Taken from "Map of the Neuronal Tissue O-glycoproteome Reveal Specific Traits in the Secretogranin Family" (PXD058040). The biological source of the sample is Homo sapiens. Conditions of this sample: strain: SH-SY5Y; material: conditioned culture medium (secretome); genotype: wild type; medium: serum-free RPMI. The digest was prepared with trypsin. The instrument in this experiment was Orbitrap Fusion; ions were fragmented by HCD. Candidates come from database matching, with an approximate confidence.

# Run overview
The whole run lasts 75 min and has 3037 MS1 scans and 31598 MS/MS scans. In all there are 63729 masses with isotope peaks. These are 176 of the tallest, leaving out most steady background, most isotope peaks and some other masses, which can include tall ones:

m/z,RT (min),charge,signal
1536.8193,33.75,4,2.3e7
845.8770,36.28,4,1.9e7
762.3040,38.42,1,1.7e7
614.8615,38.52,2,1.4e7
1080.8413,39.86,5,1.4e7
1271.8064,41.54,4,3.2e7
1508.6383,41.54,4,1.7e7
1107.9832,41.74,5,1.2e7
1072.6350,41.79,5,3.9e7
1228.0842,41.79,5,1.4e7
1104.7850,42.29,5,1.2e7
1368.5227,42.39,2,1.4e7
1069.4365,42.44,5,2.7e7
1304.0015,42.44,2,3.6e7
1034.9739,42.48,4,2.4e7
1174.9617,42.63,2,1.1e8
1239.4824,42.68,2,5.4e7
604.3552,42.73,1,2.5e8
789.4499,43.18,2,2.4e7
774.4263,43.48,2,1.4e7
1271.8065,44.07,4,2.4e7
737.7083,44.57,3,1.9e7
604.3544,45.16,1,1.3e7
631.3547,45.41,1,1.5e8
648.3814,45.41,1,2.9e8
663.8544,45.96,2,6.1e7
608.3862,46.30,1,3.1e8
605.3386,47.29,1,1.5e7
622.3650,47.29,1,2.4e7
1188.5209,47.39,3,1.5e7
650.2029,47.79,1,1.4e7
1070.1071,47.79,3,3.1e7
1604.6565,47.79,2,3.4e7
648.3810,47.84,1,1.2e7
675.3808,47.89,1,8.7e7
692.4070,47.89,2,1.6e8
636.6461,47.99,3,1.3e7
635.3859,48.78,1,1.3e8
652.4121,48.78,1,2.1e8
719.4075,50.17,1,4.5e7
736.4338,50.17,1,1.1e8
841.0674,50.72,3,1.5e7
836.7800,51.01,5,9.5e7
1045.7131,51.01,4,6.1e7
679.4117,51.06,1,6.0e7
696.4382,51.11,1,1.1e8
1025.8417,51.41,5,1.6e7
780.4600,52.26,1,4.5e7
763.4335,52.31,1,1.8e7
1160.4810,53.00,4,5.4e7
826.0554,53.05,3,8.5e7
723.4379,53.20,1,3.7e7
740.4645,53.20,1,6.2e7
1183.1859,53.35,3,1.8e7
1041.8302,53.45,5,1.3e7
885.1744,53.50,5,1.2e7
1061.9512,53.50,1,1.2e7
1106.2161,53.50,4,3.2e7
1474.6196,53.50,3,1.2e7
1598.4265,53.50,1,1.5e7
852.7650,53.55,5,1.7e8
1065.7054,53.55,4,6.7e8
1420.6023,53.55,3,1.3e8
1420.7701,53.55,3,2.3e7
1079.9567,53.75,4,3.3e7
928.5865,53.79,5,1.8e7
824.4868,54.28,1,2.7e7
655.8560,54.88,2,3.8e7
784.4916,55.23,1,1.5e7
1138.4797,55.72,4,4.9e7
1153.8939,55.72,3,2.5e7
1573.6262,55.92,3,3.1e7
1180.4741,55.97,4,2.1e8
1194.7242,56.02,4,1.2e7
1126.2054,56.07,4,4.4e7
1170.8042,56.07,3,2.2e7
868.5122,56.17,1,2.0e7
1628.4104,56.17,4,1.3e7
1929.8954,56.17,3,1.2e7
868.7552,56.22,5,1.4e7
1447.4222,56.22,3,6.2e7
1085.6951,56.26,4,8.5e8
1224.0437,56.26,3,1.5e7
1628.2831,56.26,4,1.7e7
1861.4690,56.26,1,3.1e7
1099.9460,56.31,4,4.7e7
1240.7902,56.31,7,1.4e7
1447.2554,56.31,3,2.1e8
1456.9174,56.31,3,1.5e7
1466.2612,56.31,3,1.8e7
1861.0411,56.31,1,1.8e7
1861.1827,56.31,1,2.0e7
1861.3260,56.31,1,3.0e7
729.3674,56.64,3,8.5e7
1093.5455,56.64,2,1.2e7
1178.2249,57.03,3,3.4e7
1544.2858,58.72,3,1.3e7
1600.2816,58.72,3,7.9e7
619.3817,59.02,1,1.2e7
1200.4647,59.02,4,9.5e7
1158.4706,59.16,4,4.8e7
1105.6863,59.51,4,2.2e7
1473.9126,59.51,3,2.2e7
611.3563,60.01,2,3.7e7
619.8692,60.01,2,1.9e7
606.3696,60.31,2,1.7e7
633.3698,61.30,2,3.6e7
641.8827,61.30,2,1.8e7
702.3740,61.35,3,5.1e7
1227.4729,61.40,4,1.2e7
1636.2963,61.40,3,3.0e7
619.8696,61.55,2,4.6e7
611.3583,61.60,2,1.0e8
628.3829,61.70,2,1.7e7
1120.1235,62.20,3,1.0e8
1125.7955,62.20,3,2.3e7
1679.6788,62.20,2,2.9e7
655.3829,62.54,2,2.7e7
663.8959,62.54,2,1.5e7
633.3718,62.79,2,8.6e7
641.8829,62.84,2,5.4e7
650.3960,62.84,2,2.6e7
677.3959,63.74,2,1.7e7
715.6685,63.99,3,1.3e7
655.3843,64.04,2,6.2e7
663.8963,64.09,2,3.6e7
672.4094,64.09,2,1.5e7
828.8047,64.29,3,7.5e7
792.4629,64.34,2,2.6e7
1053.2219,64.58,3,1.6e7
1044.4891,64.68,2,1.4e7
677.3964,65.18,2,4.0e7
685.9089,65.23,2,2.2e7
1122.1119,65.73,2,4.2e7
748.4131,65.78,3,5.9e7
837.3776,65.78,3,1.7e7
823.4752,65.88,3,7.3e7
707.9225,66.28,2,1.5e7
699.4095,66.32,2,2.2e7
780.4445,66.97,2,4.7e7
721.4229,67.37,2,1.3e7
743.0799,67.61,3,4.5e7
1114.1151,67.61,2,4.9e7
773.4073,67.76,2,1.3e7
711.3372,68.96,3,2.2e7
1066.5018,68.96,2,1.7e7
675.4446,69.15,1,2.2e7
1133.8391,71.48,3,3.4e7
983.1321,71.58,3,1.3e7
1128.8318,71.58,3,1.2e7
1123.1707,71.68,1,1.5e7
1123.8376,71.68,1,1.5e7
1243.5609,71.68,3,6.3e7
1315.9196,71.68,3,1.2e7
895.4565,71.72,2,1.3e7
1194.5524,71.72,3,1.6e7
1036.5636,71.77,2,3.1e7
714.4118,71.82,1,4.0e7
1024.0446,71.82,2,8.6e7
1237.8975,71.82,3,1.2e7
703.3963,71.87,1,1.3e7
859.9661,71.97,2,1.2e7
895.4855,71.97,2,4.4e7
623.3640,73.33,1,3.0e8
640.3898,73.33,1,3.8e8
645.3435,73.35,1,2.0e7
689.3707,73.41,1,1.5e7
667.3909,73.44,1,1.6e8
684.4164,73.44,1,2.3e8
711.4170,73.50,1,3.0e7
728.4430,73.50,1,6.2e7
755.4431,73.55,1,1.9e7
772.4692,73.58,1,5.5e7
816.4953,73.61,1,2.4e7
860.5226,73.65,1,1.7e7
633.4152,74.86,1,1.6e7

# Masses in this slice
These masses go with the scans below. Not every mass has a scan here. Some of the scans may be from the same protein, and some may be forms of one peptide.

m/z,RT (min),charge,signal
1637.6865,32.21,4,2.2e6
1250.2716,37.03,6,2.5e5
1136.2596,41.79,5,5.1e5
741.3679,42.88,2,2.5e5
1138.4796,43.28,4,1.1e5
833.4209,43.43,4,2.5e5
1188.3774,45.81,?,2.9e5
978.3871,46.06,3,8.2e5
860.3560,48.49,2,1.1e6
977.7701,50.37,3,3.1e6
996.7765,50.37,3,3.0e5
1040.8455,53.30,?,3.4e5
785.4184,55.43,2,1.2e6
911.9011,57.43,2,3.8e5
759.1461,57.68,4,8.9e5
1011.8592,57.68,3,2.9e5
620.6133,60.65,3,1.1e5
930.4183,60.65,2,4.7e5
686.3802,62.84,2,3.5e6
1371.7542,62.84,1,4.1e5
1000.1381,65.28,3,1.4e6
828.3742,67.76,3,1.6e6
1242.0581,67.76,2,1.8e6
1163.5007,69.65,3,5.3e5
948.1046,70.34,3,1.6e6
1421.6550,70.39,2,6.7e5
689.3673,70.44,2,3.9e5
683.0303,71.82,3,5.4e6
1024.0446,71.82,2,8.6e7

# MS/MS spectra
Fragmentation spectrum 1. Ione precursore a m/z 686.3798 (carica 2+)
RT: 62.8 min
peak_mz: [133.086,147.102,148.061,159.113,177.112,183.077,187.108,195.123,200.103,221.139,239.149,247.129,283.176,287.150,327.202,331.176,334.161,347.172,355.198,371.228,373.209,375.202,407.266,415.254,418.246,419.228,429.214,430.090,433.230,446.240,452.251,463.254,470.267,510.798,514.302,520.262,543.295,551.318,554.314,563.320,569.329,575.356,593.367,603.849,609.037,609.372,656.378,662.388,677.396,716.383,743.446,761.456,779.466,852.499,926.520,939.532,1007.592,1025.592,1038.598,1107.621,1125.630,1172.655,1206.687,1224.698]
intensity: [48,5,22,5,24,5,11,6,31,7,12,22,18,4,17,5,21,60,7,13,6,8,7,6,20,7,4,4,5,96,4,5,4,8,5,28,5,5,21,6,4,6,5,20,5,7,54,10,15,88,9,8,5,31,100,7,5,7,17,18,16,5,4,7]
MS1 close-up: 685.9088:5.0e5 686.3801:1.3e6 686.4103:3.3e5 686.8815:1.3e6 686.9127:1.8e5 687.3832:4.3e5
Candidates, best first:
#1 AQFVPLPVSVSVE 99%
Fragment ions: y9 (926.520) | b4 (446.240) | y7 (716.383) | b3 (347.172) | b6 (656.378) | b2 (200.103) | b8 (852.499) | y5 (520.262) | y1 (148.061) | y2 (247.129) | y3 (334.161) | a4 (418.246) | b11-H2O (1107.621) | b10 (1038.598) | b11 (1125.630) | VS internal (187.108) | QFV internal (375.202) | VPLP internal (407.266) | b12 (1224.698) | y10 (1025.592) | b9 (939.532) | VSVS internal (373.209) | VS-CO internal (159.113) | b5 (543.295) | PLPVSV internal (593.367) | y4 (433.230) | y11 (1172.655) | b2-NH3 (183.077) | b12-H2O (1206.687) | PVSVSV internal (569.329) | b4-NH3 (429.214)

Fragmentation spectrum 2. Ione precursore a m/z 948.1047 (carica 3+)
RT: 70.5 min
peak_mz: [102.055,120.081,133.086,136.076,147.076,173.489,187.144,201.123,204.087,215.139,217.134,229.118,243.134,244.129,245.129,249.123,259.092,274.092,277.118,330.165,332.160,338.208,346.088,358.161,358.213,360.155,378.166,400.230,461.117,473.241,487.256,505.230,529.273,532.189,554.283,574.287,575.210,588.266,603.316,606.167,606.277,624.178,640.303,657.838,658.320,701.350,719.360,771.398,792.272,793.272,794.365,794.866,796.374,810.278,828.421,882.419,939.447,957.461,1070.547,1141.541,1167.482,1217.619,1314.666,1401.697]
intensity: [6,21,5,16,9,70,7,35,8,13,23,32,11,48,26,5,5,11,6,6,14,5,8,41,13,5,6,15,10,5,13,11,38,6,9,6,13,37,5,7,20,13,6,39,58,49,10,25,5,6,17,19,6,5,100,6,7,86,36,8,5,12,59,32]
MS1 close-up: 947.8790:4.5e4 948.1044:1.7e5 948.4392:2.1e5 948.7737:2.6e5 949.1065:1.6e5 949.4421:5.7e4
Candidates, best first:
#1 DLEFTIYDDDDVSPFLEGLEERPQ 99%
Fragment ions: y7 (828.421) | y8 (957.461) | y11 (1314.666) | y5 (658.320) | y12++ (701.350) | y2 (244.129) | b3 (358.161) | y11++ (657.838) | y4 (529.273) | b5-H2O (588.266) | y9 (1070.547) | a2 (201.123) | b2 (229.118) | y12 (1401.697) | PF internal (245.129) | y6 (771.398) | PF-CO internal (217.134) | immonium F (120.081) | b5 (606.277) | immonium Y (136.076) | y3 (400.230) | SPF internal (332.160) | TI internal (215.139) | PFL internal (358.213) | PFLE internal (487.256) | y10 (1217.619) | LE internal (243.134) | b4 (505.230) | DDDD internal (461.117) | b6 (719.360) | y1 (147.076) | DDD internal (346.088) | y8-H2O (939.447) | TI-CO internal (187.144) | EF internal (277.118) | EFT internal (378.166) | y5-H2O (640.303) | immonium E (102.055) | b7 (882.419) | a3 (330.165) | FT internal (249.123) | EFT-H2O internal (360.155) | EE internal (259.092)

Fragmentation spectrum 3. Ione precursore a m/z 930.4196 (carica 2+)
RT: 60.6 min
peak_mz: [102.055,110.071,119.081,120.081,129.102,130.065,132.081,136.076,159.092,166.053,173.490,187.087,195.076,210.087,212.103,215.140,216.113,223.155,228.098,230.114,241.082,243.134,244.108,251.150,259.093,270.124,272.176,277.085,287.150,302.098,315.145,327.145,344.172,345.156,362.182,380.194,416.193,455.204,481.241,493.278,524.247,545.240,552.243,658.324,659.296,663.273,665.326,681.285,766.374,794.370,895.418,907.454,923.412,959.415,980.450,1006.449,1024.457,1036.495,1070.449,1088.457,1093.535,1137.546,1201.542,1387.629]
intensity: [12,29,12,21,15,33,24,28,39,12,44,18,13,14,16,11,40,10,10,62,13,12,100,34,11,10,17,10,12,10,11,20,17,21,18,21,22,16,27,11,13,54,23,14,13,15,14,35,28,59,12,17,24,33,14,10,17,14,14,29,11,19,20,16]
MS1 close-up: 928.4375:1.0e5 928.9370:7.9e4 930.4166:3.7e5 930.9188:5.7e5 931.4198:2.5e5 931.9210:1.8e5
Candidates, best first:
#1 GWTQWIEGDELHLEM[Oxidation] 99%
Fragment ions: b2 (244.108) | y4 (545.240) | a2 (216.113) | immonium W (159.092) | y8 (959.415) | immonium H (110.071) | y9 (1088.457) | y4-CH4SO (481.241) | WTQ internal (416.193) | b3 (345.156) | ELH internal (380.194) | b3-H2O (327.145) | y10 (1201.542) | y10-CH4SO (1137.546) | ELH-H2O internal (362.182) | y9-CH4SO (1024.457) | y11 (1387.629) | b4-H2O (455.204) | y5 (658.324) | y9-H2O (1070.449) | b5 (659.296) | y1 (166.053) | y8-CH4SO (895.418) | immonium E (102.055) | ELHL internal (493.278) | y2-H2O (277.085) | EGD internal (302.098)

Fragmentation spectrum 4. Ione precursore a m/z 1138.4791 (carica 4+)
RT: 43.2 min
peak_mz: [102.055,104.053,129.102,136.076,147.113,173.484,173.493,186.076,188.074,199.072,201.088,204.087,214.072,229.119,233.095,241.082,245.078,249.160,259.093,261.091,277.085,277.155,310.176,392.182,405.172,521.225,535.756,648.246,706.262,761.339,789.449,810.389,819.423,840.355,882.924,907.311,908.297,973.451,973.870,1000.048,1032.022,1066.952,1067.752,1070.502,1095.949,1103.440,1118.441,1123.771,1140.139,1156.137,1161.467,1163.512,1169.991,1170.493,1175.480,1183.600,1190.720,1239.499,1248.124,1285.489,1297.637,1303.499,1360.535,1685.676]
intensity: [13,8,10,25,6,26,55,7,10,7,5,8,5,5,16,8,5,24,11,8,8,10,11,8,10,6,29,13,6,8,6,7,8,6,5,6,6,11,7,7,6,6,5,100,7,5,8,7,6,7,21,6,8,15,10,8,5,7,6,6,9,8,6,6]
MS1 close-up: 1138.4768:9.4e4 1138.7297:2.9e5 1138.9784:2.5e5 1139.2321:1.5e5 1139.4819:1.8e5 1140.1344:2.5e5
Candidates, best first:
#1 YLDEGETDEDKM[Oxidation]EEYKDELEM[Oxidation]QQDEENLPYEEEIYK 90%
Fragment ions: y8 (1070.502) | y8++ (535.756) | immonium Y (136.076) | a2 (249.160) | immonium E (102.055) | y7 (973.451) | y2 (310.176) | y1-H2O (129.102) | b2 (277.155) | y10 (1297.637) | PYEEEI internal (761.339) | b18++ (1118.441) | b3 (392.182) | immonium M (104.053) | y6 (810.389) | b20++ (1239.499) | b4 (521.225) | y1 (147.113)

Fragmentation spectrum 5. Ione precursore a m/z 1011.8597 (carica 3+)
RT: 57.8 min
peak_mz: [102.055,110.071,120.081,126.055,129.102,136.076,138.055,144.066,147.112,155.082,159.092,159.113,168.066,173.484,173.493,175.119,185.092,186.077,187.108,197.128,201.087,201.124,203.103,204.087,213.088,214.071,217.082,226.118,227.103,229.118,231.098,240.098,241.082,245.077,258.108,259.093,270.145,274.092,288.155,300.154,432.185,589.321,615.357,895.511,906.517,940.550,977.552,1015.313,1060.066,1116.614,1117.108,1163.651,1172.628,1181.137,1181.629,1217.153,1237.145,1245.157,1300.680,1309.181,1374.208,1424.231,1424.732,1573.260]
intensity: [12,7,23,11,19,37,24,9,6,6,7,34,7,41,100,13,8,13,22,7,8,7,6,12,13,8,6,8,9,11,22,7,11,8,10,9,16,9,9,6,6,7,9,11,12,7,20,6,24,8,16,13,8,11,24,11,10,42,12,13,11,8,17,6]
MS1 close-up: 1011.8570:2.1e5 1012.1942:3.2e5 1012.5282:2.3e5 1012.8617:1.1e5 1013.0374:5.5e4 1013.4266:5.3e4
Candidates, best first:
#1 SVTEQGAELSNEERNLLSVAYKNVVGAR 90%
Fragment ions: y23++ (1245.157) | immonium Y (136.076) | a2 (159.113) | y19++ (1060.066) | y21++ 13C (1181.629) | b2 (187.108) | y9 (977.552) | y26++ 13C (1424.732) | b3-H2O (270.145) | y20++ 13C (1117.108) | y11 (1163.651) | y24++ (1309.181) | y1 (175.119) | y24-NH3++ (1300.680) | y8 (906.517) | immonium E (102.055) | y21++ (1181.137) | GAE internal (258.108) | b3 (288.155) | y6 (615.357) | y20++ (1116.614) | y26++ (1424.231) | GAE-H2O internal (240.098)

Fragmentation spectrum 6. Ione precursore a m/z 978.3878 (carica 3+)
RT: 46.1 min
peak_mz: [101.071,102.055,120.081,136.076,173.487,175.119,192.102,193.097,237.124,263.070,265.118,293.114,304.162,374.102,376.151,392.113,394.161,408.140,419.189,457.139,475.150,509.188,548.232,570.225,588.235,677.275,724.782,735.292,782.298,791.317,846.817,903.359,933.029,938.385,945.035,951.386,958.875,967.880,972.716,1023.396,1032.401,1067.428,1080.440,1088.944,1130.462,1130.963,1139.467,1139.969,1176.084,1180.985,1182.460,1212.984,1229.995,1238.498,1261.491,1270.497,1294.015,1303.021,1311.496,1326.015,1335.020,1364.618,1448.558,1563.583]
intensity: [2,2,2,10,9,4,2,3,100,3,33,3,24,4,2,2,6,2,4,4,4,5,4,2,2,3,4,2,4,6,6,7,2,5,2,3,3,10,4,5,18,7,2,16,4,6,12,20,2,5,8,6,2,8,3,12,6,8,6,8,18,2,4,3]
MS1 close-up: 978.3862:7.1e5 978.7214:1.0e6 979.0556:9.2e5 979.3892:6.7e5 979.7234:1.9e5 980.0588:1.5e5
Candidates, best first:
#1 TYEDM[Oxidation]TLEELEDHEDEFNEEDER 99%
Fragment ions: a2 (237.124) | b2 (265.118) | y2 (304.162) | y18++ 13C (1139.969) | y16++ (1032.401) | y21++ (1335.020) | y17++ (1088.944) | y18++ (1139.467) | y20++ (1270.497) | y15++ (967.880) | immonium Y (136.076) | y20-CH4SO++ (1238.498) | y9 (1182.460) | y21-H2O++ (1326.015) | y21-CH4SO++ (1303.021) | y14++ (903.359) | y8 (1067.428) | y19++ (1212.984) | y10 (1311.496) | b3 (394.161) | y18-NH3++ (1130.963) | y13++ (846.817) | y6 (791.317) | y7 (938.385) | y19-CH4SO++ (1180.985) | b4 (509.188) | y16-H2O++ (1023.396) | EDM[Oxidation]-H2O internal (374.102) | y4 (548.232) | y1 (175.119) | y11++ (724.782) | y12++ (782.298) | precursor-NH3+++ (972.716) | y18-H2O++ (1130.462) | y11 (1448.558) | y3 (419.189) | y15-H2O++ (958.875) | YE internal (293.114) | y5 (677.275) | y12 (1563.583) | y20-H2O++ (1261.491) | DM[Oxidation] internal (263.070) | b3-H2O (376.151) | EDM[Oxidation] internal (392.113) | immonium F (120.081) | YED internal (408.140) | y17-NH3++ (1080.440) | immonium E (102.055)

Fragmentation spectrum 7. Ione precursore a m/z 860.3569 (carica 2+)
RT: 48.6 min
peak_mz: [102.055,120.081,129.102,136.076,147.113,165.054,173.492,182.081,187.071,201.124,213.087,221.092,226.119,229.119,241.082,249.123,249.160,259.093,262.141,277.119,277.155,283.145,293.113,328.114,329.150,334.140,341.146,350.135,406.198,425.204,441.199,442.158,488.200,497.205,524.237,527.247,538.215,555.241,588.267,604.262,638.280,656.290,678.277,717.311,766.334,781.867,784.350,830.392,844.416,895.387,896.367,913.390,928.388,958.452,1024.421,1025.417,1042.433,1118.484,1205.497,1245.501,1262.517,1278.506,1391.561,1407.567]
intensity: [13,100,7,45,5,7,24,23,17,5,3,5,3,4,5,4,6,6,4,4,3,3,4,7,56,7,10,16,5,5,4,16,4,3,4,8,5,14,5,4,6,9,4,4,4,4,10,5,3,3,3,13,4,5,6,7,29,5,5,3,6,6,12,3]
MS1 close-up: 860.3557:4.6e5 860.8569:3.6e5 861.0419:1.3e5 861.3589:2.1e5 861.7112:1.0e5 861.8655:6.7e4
Candidates, best first:
#1 EGEAAGGDHETESTSDK 90%
Fragment ions: b2 (187.071) | a1 (102.055) | y1-H2O (129.102) | y12 (1262.517) | y1 (147.113) | y11 (1205.497) | y2 (262.141) | b6-H2O (497.205) | y12-NH3 (1245.501)

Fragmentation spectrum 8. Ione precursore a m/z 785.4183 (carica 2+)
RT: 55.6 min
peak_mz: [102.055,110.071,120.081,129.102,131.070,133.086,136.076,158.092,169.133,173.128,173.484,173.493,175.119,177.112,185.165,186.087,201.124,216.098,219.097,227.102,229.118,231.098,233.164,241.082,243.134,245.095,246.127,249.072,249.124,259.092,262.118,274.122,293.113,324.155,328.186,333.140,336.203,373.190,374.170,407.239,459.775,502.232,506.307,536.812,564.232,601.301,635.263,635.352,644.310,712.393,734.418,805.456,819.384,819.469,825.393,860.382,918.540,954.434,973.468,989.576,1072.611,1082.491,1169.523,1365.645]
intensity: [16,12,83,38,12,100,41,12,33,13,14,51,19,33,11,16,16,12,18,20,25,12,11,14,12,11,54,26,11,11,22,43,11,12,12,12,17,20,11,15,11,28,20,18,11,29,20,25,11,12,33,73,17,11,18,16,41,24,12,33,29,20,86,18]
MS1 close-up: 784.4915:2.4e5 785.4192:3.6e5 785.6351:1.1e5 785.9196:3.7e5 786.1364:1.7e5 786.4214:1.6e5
Candidates, best first:
#1 VVHAVEVALATFNAE 99%
Fragment ions: immonium F (120.081) | b8 (805.456) | b9 (918.540) | b7 (734.418) | b10 (989.576) | b11-H2O (1072.611) | b6 (635.352) | y6-NH3 (635.263) | b5 (506.307) | b11-H2O++ (536.812) | y2 (219.097) | y8-NH3 (819.384) | b3 (336.203) | immonium E (102.055) | b4 (407.239) | immonium H (110.071) | y3 (333.140) | VEV internal (328.186) | y5-NH3 (564.232) | b9++ (459.775)

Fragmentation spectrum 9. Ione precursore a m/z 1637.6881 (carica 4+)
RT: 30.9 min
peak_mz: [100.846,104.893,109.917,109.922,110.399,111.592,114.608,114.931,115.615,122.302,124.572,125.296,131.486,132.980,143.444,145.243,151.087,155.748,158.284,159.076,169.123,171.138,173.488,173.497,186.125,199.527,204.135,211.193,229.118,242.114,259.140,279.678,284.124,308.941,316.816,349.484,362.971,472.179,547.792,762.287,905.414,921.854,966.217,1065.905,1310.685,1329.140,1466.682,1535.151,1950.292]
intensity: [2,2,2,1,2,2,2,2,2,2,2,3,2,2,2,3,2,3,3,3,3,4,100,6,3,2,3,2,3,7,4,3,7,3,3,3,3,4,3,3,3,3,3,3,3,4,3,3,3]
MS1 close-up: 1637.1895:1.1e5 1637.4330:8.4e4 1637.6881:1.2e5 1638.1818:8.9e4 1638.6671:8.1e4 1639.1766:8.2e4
Candidates, best first: no confident match

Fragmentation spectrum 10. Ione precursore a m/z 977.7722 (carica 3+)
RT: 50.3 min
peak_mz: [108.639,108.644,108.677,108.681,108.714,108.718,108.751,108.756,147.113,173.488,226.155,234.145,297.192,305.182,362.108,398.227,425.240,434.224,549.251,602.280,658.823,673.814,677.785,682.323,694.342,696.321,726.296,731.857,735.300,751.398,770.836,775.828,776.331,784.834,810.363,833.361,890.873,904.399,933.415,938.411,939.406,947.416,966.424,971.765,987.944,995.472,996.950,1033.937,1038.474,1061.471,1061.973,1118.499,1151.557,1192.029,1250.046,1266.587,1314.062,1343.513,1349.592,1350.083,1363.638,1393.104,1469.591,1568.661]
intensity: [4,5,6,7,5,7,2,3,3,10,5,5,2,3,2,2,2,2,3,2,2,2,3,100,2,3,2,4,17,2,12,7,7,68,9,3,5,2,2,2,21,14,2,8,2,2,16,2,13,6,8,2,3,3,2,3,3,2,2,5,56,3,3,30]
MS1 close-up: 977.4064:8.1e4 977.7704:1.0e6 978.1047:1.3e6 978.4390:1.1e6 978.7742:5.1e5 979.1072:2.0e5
Candidates, best first:
#1 APKPEDIDEEDDDVPDLVENFDEASK 98%
Fragment ions: y12++ (682.323) | b14++ (784.834) | y12 (1363.638) | b14 (1568.661) | y8 (939.406) | b13++ (735.300) | b18++ (996.950) | b17++ (947.416) | y9 (1038.474) | y7 (810.363) | b19++ 13C (1061.973) | precursor-H2O+++ (971.765) | b14-H2O++ 13C (776.331) | b14-H2O++ (775.828) | b19++ (1061.471) | b24++ 13C (1350.083) | b16++ (890.873) | y2 (234.145) | PK internal (226.155) | y13++ (731.857) | y3 (305.182) | y10 (1151.557) | y11 (1266.587) | b23++ (1314.062) | b21++ (1192.029) | y1 (147.113) | y5 (549.251) | y6 (696.321) | b25++ (1393.104) | b13 (1469.591) | b15++ (833.361) | b12++ (677.785) | b20++ (1118.499) | b13-H2O++ (726.296) | b7 (751.398) | b3 (297.192) | b17-H2O++ (938.411) | y4 (434.224) | b18-H2O++ (987.944) | y16++ (904.399) | b9 (995.472) | VPDL internal (425.240) | b24++ (1349.592) | y12-NH3++ (673.814)

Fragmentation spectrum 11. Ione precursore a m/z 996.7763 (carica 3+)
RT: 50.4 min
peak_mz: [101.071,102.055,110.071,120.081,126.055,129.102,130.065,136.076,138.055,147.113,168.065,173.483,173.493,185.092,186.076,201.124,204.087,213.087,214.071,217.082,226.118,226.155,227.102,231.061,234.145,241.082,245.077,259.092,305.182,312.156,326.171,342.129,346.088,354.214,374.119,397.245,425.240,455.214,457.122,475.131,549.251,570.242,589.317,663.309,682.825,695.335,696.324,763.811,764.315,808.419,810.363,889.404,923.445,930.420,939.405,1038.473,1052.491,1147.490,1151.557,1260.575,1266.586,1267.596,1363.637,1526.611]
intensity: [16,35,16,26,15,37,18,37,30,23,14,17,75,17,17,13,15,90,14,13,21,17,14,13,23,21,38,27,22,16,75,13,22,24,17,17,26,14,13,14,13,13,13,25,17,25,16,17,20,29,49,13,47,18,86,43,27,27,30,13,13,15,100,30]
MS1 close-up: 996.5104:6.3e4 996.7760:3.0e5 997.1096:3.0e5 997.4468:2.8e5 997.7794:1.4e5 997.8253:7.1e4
Relative to scan 10, this peptide measures about 57.01 Da heavier. Recurring here: that scan's y5, y6, y7, y8, y9, y10, y11 and y12. Moved by the same mass, divided by the ion's charge: scan 10's b3 to 354.214, b7 to 808.419, b9 to 1052.491, b13 to 1526.611, b13++ to 763.811.
Candidates, best first:
#1 [Carbamidomethyl]-APKPEDIDEEDDDVPDLVENFDEASK 65%
Fragment ions: y12 (1363.637) | PD internal (213.087) | y8 (939.405) | PDL internal (326.171) | y7 (810.363) | b8 (923.445) | y9 (1038.473) | ED internal (245.077) | y1-H2O (129.102) | immonium E (102.055) | y10 (1151.557) | b13 (1526.611) | b7 (808.419) | b9 (1052.491) | EE internal (259.092) | y20++ (1147.490) | VPDL internal (425.240) | immonium F (120.081) | b6 (695.335) | b3 (354.214) | y2 (234.145) | y1 (147.113) | DDD internal (346.088) | y3 (305.182) | EE-H2O internal (241.082) | b2 (226.118) | b13++ 13C (764.315) | b13++ (763.811) | PD-CO internal (185.092) | DEE internal (374.119) | PK internal (226.155) | DVP internal (312.156) | y6 (696.324) | a1 (101.071) | y11 13C (1267.596) | EDDD internal (475.131) | PEDI internal (455.214) | PE internal (227.102) | PED internal (342.129) | ED-CO internal (217.082) | PEDID internal (570.242) | y5 (549.251) | y11 (1266.586) | DD internal (231.061)

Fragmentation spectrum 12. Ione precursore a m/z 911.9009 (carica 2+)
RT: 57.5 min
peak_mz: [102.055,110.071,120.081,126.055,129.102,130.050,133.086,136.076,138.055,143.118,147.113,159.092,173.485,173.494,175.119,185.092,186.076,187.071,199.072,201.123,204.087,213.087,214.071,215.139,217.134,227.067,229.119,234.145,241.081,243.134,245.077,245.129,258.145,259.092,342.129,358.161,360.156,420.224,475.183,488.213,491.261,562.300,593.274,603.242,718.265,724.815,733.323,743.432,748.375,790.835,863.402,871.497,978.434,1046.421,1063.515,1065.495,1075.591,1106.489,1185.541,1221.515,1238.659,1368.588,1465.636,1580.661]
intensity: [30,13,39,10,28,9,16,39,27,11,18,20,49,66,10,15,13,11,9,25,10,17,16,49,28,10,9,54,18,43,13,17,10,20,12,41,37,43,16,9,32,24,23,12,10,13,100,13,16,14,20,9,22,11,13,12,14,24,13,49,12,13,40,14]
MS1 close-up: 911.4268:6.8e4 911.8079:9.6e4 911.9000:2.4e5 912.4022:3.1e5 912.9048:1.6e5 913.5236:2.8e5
Candidates, best first:
#1 IEDPFDQDDWAAWSK 99%
Fragment ions: y12++ (733.323) | y2 (234.145) | y10 (1221.515) | a2 (215.139) | b2 (243.134) | y3 (420.224) | b3 (358.161) | y12 (1465.636) | immonium F (120.081) | DPF internal (360.156) | y4 (491.261) | immonium E (102.055) | PF-CO internal (217.134) | y1-H2O (129.102) | y5 (562.300) | y9 (1106.489) | y8 (978.434) | immonium W (159.092) | y7 (863.402) | y1 (147.113) | DP internal (213.087) | PF internal (245.129) | DPFD internal (475.183) | y6 (748.375) | DP-CO internal (185.092) | y13 (1580.661) | y13++ (790.835) | y11 (1368.588) | ED internal (245.077) | y12-NH3++ (724.815) | PFDQD internal (603.242) | EDP internal (342.129) | ED-H2O internal (227.067) | PFDQDD internal (718.265) | PFDQ internal (488.213)

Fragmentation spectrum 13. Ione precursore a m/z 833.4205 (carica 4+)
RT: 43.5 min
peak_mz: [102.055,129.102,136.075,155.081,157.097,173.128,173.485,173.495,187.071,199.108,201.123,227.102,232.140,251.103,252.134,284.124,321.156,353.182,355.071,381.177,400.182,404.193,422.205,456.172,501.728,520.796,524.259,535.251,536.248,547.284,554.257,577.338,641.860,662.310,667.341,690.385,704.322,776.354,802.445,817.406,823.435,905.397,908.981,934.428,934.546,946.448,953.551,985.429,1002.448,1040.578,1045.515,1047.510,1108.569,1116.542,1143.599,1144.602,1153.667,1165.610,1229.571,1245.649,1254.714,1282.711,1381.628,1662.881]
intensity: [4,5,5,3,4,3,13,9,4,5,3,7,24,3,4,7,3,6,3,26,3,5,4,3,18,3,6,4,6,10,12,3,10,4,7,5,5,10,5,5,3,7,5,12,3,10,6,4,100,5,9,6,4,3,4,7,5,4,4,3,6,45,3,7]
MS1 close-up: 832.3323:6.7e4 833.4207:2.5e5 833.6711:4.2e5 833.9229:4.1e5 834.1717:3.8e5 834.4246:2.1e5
Candidates, best first:
#1 NKVNRLLDSLEPPGEPGPSTNIPENDTVDGR 99%
Fragment ions: y9 (1002.448) | b11 (1282.711) | EPPG internal (381.177) | y2 (232.140) | y9++ (501.728) | PGPSTN internal (554.257) | y7 (776.354) | y5 (547.284) | b11++ (641.860) | b15 (1662.881) | y8 (905.397) | EP internal (227.102) | PGE internal (284.124) | b8 (953.551) | a11 (1254.714) | b12++ (690.385) | b9 (1040.578) | b10 (1153.667) | EP-CO internal (199.108) | b17++ (908.981) | PPGEPG internal (535.251) | PPG internal (252.134) | y6 (662.310) | y11 (1229.571) | GE internal (187.071) | immonium E (102.055) | b21++ (1108.569) | y9-NH3 (985.429) | SL-CO internal (173.128) | PSTN internal (400.182) | b15-NH3++ (823.435) | PG internal (155.081) | b10++ (577.338) | b9++ (520.796) | PEND internal (456.172) | SL internal (201.123)

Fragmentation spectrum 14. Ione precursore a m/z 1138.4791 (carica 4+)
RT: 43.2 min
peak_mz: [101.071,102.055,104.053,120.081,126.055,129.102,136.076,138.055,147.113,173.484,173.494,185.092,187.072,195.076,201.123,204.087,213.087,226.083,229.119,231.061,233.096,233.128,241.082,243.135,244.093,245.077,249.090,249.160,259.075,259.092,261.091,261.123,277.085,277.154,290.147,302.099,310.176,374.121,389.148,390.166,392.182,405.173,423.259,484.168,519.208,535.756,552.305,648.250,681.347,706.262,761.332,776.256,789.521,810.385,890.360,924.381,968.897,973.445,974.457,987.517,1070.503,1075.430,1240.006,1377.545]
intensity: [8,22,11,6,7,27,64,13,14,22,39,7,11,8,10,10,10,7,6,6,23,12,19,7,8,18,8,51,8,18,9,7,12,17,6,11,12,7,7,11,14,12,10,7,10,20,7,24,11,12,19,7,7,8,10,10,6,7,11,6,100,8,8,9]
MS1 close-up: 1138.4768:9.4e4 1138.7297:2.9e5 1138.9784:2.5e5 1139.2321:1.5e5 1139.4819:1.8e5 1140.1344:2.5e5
Same precursor as scan 4 and at about the same time. Recurring here: scan 4's b2, b3, y1, y2, y6, y7, y8 and y8++.
Candidates, best first:
#1 YLDEGETDEDKM[Oxidation]EEYKDELEM[Oxidation]QQDEENLPYEEEIYK 90%
Fragment ions: y8 (1070.503) | immonium Y (136.076) | a2 (249.160) | y1-H2O (129.102) | PYEEE internal (648.250) | immonium E (102.055) | y8++ (535.756) | PYEEEI internal (761.332) | b2 (277.154) | y1 (147.113) | b3 (392.182) | y2 (310.176) | LEM[Oxidation] internal (390.166) | y5 (681.347) | immonium M (104.053) | DEG internal (302.099) | ELEM[Oxidation] internal (519.208) | y3 (423.259) | immonium Q (101.071) | y6 (810.385) | y4 (552.305) | DEE internal (374.121) | y7 (973.445)

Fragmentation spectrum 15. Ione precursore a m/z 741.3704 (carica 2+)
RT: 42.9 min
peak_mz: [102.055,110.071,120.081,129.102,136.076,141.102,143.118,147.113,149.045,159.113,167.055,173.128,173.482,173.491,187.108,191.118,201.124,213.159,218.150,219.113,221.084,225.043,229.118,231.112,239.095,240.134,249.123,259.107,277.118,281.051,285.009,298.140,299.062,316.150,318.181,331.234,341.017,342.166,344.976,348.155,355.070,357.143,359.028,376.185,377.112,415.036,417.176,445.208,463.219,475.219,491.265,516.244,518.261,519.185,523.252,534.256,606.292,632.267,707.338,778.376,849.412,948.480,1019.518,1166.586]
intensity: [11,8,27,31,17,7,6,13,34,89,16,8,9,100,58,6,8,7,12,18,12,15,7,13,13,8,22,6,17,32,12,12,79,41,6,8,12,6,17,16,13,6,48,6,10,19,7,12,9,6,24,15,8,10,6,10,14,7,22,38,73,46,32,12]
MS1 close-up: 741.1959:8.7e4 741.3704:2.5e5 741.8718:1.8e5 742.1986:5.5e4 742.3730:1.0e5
Candidates, best first:
#1 SVEFAVAATDC[Carbamidomethyl]IAK 99%
Fragment ions: a2 (159.113) | y8 (849.412) | b2 (187.108) | y9 (948.480) | b3 (316.150) | y7 (778.376) | y10 (1019.518) | y1-H2O (129.102) | immonium F (120.081) | y4 (491.265) | EF-CO internal (249.123) | y6 (707.338) | FA internal (219.113) | EF internal (277.118) | EFA internal (348.155) | b5-H2O (516.244) | y5 (606.292) | y1 (147.113) | b3-H2O (298.140) | y11 (1166.586) | b4-H2O (445.208) | y2 (218.150) | immonium E (102.055) | TDC[Carbamidomethyl] internal (377.112) | b5 (534.256) | b4 (463.219) | y2-NH3 (201.124) | y3 (331.234) | VE internal (229.118) | EF-H2O internal (259.107) | VEF internal (376.185) | FA-CO internal (191.118) | FAV internal (318.181)

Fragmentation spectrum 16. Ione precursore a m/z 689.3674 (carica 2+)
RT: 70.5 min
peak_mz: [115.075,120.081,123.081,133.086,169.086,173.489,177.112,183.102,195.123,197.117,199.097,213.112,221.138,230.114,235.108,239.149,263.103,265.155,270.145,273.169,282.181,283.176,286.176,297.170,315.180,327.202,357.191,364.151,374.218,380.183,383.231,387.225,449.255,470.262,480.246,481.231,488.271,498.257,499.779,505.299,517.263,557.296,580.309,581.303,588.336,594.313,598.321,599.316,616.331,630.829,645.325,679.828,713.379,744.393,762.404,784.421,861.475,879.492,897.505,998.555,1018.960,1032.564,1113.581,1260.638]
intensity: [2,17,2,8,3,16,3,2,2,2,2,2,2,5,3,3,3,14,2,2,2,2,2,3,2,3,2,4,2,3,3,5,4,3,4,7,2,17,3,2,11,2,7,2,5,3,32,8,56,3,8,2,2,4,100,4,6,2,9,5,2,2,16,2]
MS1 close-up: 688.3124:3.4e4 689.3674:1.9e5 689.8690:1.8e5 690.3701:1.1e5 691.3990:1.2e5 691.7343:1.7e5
Candidates, best first:
#1 TQSSLVPALTDFV 99%
Fragment ions: y7 (762.404) | b6 (616.331) | b6-H2O (598.321) | PALTD internal (498.257) | immonium F (120.081) | b11 (1113.581) | y2 (265.155) | b5 (517.263) | b9 (897.505) | PALTDF internal (645.325) | y4 (481.231) | y8 (861.475) | b10 (998.555) | a6 (588.336) | SSLV internal (387.225) | b2 (230.114) | b8 (784.421) | TDF internal (364.151) | y7-H2O (744.393) | DF internal (263.103) | y3 (380.183) | PALT internal (383.231) | DF-CO internal (235.108) | y5 (594.313) | b9-H2O (879.492) | b7 (713.379) | ALT internal (286.176) | PAL internal (282.181)

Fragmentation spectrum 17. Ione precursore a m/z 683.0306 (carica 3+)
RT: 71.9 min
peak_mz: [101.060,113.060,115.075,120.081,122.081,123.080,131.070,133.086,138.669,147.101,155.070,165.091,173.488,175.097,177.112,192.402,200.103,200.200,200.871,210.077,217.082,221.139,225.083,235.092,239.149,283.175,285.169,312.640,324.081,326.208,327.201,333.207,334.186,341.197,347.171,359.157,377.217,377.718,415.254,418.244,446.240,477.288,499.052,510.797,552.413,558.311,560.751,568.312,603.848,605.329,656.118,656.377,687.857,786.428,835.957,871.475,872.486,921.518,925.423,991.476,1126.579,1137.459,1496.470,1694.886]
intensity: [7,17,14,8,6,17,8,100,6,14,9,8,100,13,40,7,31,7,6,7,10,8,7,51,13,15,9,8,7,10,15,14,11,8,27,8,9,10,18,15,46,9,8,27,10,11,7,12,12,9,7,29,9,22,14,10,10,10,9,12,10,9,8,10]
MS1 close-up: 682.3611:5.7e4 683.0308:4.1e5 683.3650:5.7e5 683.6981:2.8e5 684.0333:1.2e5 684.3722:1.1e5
Relative to scan 1, the neutral mass is about 675.32 Da heavier. The peaks in common include scan 1's b2, b3, b4 and b6.
Candidates, best first:
#1 AQFVPLPVSVSVEFAVAATD 90%
Fragment ions: y2 (235.092) | b4 (446.240) | b2 (200.103) | b6 (656.377) | b3 (347.171) | a4 (418.244) | y10-H2O (991.476) | y2-H2O (217.082) | b9-H2O (921.518) | immonium F (120.081) | y4-H2O (359.157)

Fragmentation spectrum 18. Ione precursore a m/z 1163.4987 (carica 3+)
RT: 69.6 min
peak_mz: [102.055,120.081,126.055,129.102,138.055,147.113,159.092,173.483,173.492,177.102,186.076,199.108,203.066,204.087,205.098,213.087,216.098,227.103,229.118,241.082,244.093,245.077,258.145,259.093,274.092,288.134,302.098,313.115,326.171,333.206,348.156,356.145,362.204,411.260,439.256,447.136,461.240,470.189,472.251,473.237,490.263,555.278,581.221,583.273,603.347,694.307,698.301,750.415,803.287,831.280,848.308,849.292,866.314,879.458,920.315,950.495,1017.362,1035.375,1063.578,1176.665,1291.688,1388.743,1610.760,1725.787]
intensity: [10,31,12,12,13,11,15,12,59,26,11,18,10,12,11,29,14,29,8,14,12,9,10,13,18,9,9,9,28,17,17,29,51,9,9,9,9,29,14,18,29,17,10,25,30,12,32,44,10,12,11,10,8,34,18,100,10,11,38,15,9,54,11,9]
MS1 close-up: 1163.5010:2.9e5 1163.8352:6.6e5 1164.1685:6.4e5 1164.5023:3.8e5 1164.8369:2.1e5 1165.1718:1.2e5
Candidates, best first:
#1 GFSDEDNTWEPEENLDC[Cysteinyl]PDLIAEFLQSQK 90%
Fragment ions: y8 (950.495) | y12 (1388.743) | y3 (362.204) | y6 (750.415) | y9 (1063.578) | y7 (879.458) | PEENLD internal (698.301) | immonium F (120.081) | y5 (603.347) | PEEN internal (470.189) | EPE internal (356.145) | y4 (490.263) | EP internal (227.103) | PD internal (213.087) | PDL internal (326.171) | a2 (177.102) | PEENL internal (583.273) | y4-NH3 (473.237) | EP-CO internal (199.108) | AEF internal (348.156) | y10 (1176.665) | immonium W (159.092) | NT internal (216.098) | y4-H2O (472.251) | EE-H2O internal (241.082) | EE internal (259.093) | y1-H2O (129.102) | EN internal (244.093) | y1 (147.113) | b2 (205.098) | b8-H2O (848.308) | b9-NH3 (1035.375) | y13 (1610.760) | b8-NH3 (849.292) | y2-NH3 (258.145) | SD internal (203.066) | immonium E (102.055) | IAEF internal (461.240) | TW internal (288.134) | y11 (1291.688) | y14 (1725.787) | SDED internal (447.136) | DE internal (245.077) | PDLI internal (439.256) | b8 (866.314) | LD internal (229.118)

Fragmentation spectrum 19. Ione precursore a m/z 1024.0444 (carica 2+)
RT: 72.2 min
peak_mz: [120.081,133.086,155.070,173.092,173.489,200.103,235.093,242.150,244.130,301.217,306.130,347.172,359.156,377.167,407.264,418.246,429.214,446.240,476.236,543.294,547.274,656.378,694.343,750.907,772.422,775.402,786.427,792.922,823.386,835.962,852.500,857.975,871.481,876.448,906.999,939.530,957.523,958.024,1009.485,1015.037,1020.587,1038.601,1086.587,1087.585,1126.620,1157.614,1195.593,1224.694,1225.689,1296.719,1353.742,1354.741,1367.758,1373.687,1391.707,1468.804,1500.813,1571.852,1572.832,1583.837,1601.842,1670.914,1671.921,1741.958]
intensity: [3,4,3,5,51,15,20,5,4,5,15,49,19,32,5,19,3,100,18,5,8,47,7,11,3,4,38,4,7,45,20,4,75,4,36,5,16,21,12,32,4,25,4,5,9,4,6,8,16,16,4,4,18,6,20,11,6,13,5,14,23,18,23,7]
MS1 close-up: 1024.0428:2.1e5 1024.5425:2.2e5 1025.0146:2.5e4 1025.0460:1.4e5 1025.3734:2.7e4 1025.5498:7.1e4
Same neutral mass as scan 17, at another charge and at about the same time. The peaks in common include scan 17's b2, b3, b4, b6 and y2.
Candidates, best first:
#1 AQFVPLPVSVSVEFAVAATD 99%
Fragment ions: b4 (446.240) | b3 (347.172) | b6 (656.378) | precursor-H2O++ (1015.037) | y4 (377.167) | b10 (1038.601) | y16 (1601.842) | b16 13C (1671.921) | y14 (1391.707) | b8 (852.500) | y2 (235.093) | y4-H2O (359.156) | a4 (418.246) | y5 (476.236) | b16 (1670.914) | b2 (200.103) | y3 (306.130) | y16-H2O (1583.837) | b15 (1571.852) | y10 (1009.485) | b12 (1224.694) | y6 (547.274) | y8 (823.386) | b17 (1741.958) | y7 (694.343) | b14 (1500.813) | y12 (1195.593) | y14-H2O (1373.687) | AT internal (173.092) | b9 (939.530) | b5 (543.294) | VPLP internal (407.264) | AVA internal (242.150) | b13 13C (1354.741) | AAT internal (244.130) | b10-H2O (1020.587) | b13 (1353.742) | b4-NH3 (429.214) | immonium F (120.081)

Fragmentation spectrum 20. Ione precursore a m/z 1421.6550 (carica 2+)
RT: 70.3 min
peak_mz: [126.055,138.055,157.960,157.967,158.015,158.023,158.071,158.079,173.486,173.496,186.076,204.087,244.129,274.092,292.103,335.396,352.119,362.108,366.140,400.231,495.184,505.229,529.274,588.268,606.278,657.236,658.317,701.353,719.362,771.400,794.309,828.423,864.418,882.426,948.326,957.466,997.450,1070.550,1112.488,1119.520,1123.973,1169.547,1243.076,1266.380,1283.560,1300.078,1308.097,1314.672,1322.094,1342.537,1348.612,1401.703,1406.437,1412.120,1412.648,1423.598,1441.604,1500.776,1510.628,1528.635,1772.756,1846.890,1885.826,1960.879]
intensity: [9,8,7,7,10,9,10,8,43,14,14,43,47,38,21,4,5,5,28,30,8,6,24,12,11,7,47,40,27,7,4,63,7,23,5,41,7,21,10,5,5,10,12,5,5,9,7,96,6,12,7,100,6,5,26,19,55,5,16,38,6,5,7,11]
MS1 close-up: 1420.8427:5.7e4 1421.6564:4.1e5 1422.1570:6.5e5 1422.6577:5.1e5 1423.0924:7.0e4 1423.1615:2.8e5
The same neutral mass as scan 2, in a different charge state and at about the same time. The peaks in common include scan 2's y5, y6, y7, y8, y9, y11, y12 and y12++.
Candidates, best first:
#1 DLEFTIYDDDDVSPFLEGLEERPQ 99%
Fragment ions: y12 (1401.703) | y11 (1314.672) | y7 (828.423) | b12 (1441.604) | y5 (658.317) | y2 (244.129) | y8 (957.466) | y12++ (701.353) | b13 (1528.635) | y3 (400.231) | b6 (719.362) | precursor-H2O++ (1412.648) | y4 (529.274) | b7 (882.426) | y9 (1070.550) | b12-H2O (1423.598) | b13-H2O (1510.628) | b11 (1342.537) | b5-H2O (588.268) | y21++ (1243.076) | y17 (1960.879) | b5 (606.278) | b9 (1112.488) | y20++ (1169.547) | b8 (997.450) | y6 (771.400) | b7-H2O (864.418) | b16 (1885.826) | b23++ (1348.612) | b15 (1772.756) | b4 (505.229) | y13 (1500.776)

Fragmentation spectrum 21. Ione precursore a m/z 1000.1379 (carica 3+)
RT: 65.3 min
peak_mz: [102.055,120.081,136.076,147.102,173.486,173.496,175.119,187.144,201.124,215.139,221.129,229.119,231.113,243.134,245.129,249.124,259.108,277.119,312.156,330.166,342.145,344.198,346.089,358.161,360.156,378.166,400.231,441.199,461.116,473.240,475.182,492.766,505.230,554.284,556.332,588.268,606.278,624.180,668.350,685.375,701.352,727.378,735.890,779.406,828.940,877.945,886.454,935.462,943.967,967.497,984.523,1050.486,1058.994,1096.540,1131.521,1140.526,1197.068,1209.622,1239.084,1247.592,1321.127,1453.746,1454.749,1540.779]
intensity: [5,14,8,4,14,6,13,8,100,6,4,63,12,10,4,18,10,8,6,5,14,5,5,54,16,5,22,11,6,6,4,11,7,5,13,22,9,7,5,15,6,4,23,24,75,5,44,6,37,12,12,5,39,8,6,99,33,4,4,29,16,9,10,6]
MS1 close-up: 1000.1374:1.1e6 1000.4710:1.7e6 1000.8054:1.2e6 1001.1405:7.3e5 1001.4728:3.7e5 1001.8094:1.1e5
Against scan 20, this peptide measures about 156.10 Da heavier. Recurring here: that scan's b4 and b5. Shifted by that mass, divided by the ion's charge: that scan's y2 to 400.231 (y3 here), y3 to 556.332 (y4 here), y4 to 685.375 (y5 here), y7 to 984.523 (y8 here), y12++ to 779.406 (y13++ here).
Candidates, best first:
#1 DLEFTIYDDDDVSPFLEGLEERPQR 99%
Fragment ions: a2 (201.124) | y19++ (1140.526) | y14++ (828.940) | b2 (229.119) | b3 (358.161) | y15++ (886.454) | y18++ (1058.994) | y16++ (943.967) | y20++ (1197.068) | y21++ (1247.592) | y13++ (779.406) | y12++ (735.890) | y3 (400.231) | b5-H2O (588.268) | FT internal (249.124) | EFT-H2O internal (360.156) | y22++ (1321.127) | y5 (685.375) | immonium F (120.081) | y1 (175.119) | y4 (556.332) | FT-H2O internal (231.113) | y8 (984.523) | y8-NH3 (967.497) | y8++ (492.766) | y12-NH3 13C (1454.749) | LE internal (243.134) | EF-H2O internal (259.108) | b5 (606.278) | y12-NH3 (1453.746) | y9-NH3 (1096.540) | TI-CO internal (187.144) | immonium Y (136.076) | EF internal (277.119) | b4 (505.230) | TI internal (215.139) | y13-NH3 (1540.779) | y16-NH3++ (935.462) | DDDD internal (461.116) | y19-H2O++ (1131.521) | b6-H2O (701.352) | immonium E (102.055) | EFT internal (378.166) | DDD internal (346.089) | a3 (330.166) | y15-NH3++ (877.945) | y18-NH3++ (1050.486) | y5-NH3 (668.350) | y21-NH3++ (1239.084) | y10-NH3 (1209.622) | PF internal (245.129) | y12-NH3++ (727.378) | FT-CO internal (221.129)

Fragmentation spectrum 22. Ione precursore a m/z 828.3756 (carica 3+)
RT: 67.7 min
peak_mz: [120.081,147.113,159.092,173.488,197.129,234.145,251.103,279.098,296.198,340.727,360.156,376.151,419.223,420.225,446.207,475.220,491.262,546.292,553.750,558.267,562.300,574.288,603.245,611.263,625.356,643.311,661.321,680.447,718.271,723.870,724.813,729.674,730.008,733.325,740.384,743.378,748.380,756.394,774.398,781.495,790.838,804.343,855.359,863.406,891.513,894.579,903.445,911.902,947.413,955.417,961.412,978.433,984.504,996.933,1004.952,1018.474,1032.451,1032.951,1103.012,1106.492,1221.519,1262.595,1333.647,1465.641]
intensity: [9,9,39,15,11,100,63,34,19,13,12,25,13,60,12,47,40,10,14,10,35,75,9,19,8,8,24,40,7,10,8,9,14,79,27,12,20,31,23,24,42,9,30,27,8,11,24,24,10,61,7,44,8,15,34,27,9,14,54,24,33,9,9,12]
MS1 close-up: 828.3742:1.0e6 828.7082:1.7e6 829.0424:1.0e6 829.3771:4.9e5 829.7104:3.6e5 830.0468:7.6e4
Relative to scan 12, the neutral mass is about 660.32 Da heavier. Shared peaks include scan 12's y6, y7, y8, y9, y10, y12, y12++ and y13++. Shifted by that mass: that scan's b2 to 903.445 (b8 here), b3 to 1018.474 (b9 here).
Candidates, best first:
#1 DYPVVSIEDPFDQDDWAAWSK 99%
Fragment ions: y2 (234.145) | y12++ (733.325) | b5 (574.288) | a2 (251.103) | y16++ (955.417) | y3 (420.225) | y19++ (1103.012) | b4 (475.220) | y8 (978.433) | y13++ (790.838) | y4 (491.262) | immonium W (159.092) | y5 (562.300) | y17++ (1004.952) | b2 (279.098) | y10 (1221.519) | b7-H2O (756.394) | y14++ (855.359) | y7 (863.406) | b9 (1018.474) | b3 (376.151) | y9 (1106.492) | y15++ (911.902) | b6 (661.321) | b8 (903.445) | b7 (774.398) | y6 (748.380) | y10++ (611.263) | PVV internal (296.198) | y9++ (553.750) | y12 (1465.641) | DPF internal (360.156) | PV internal (197.129) | a5 (546.292) | PFDQD internal (603.245) | y1 (147.113) | b11 (1262.595) | immonium F (120.081) | y12-NH3++ (724.813) | PVVSIE internal (625.356) | b6-H2O (643.311) | PFDQDD internal (718.271) | y8-NH3 (961.412)

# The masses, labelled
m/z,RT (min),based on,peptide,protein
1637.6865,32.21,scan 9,unknown,-
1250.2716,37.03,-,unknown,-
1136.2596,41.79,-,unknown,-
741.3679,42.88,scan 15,SVEFAVAATDC[Carbamidomethyl]IAK,"AHSG of Bos taurus, a contaminant"
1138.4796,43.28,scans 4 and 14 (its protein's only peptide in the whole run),YLDEGETDEDKM[Oxidation]EEYKDELEM[Oxidation]QQDEENLPYEEEIYK,METTL14 (rests on one peptide)
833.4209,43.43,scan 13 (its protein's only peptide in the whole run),NKVNRLLDSLEPPGEPGPSTNIPENDTVDGR,TFG (rests on one peptide)
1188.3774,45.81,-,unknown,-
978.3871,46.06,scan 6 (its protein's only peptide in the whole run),TYEDM[Oxidation]TLEELEDHEDEFNEEDER,PDCL3 (rests on one peptide)
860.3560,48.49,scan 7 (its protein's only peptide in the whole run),EGEAAGGDHETESTSDK,CDS1 (rests on one peptide)
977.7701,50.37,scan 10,APKPEDIDEEDDDVPDLVENFDEASK,BTF3L4
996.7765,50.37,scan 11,[Carbamidomethyl]-APKPEDIDEEDDDVPDLVENFDEASK (uncertain),"BTF3L4, if the peptide is right"
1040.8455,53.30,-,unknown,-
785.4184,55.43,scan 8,VVHAVEVALATFNAE,"AHSG of Bos taurus, a contaminant"
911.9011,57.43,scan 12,IEDPFDQDDWAAWSK,ENO2
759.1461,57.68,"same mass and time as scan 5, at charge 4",SVTEQGAELSNEERNLLSVAYKNVVGAR,YWHAZ
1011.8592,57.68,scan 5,SVTEQGAELSNEERNLLSVAYKNVVGAR,YWHAZ
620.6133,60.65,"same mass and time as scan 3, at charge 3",GWTQWIEGDELHLEM[Oxidation],RBP1
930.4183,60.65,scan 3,GWTQWIEGDELHLEM[Oxidation],RBP1
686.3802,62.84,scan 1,AQFVPLPVSVSVE,"AHSG of Bos taurus, a contaminant"
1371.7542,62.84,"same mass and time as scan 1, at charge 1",AQFVPLPVSVSVE,"AHSG of Bos taurus, a contaminant"
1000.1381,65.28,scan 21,DLEFTIYDDDDVSPFLEGLEERPQR,PSMA1
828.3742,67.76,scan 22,DYPVVSIEDPFDQDDWAAWSK,ENO2
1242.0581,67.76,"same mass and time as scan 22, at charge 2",DYPVVSIEDPFDQDDWAAWSK,ENO2
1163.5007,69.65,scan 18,GFSDEDNTWEPEENLDC[Cysteinyl]PDLIAEFLQSQK,CBX1
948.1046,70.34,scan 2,DLEFTIYDDDDVSPFLEGLEERPQ,PSMA1
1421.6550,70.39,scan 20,DLEFTIYDDDDVSPFLEGLEERPQ,PSMA1
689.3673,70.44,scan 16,TQSSLVPALTDFV,CUTA
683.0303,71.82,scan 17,AQFVPLPVSVSVEFAVAATD,"AHSG of Bos taurus, a contaminant"
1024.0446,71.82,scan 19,AQFVPLPVSVSVEFAVAATD,"AHSG of Bos taurus, a contaminant"

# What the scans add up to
- Scans 1, 8, 15, 17 and 19: 4 peptides of Alpha-2-HS-glycoprotein (AHSG, P12763, Bos taurus), a common contaminant. These scans cover residues 160-174 and 188-211 of its 359 residues.
- Scans 2, 20 and 21: 2 peptides of Proteasome subunit alpha type-1 (PSMA1, P25786). These scans cover residues 218-242 of its 263 residues.
- Scans 12 and 22: 2 peptides of Gamma-enolase (ENO2, P09104). These scans cover residues 286-306 of its 434 residues.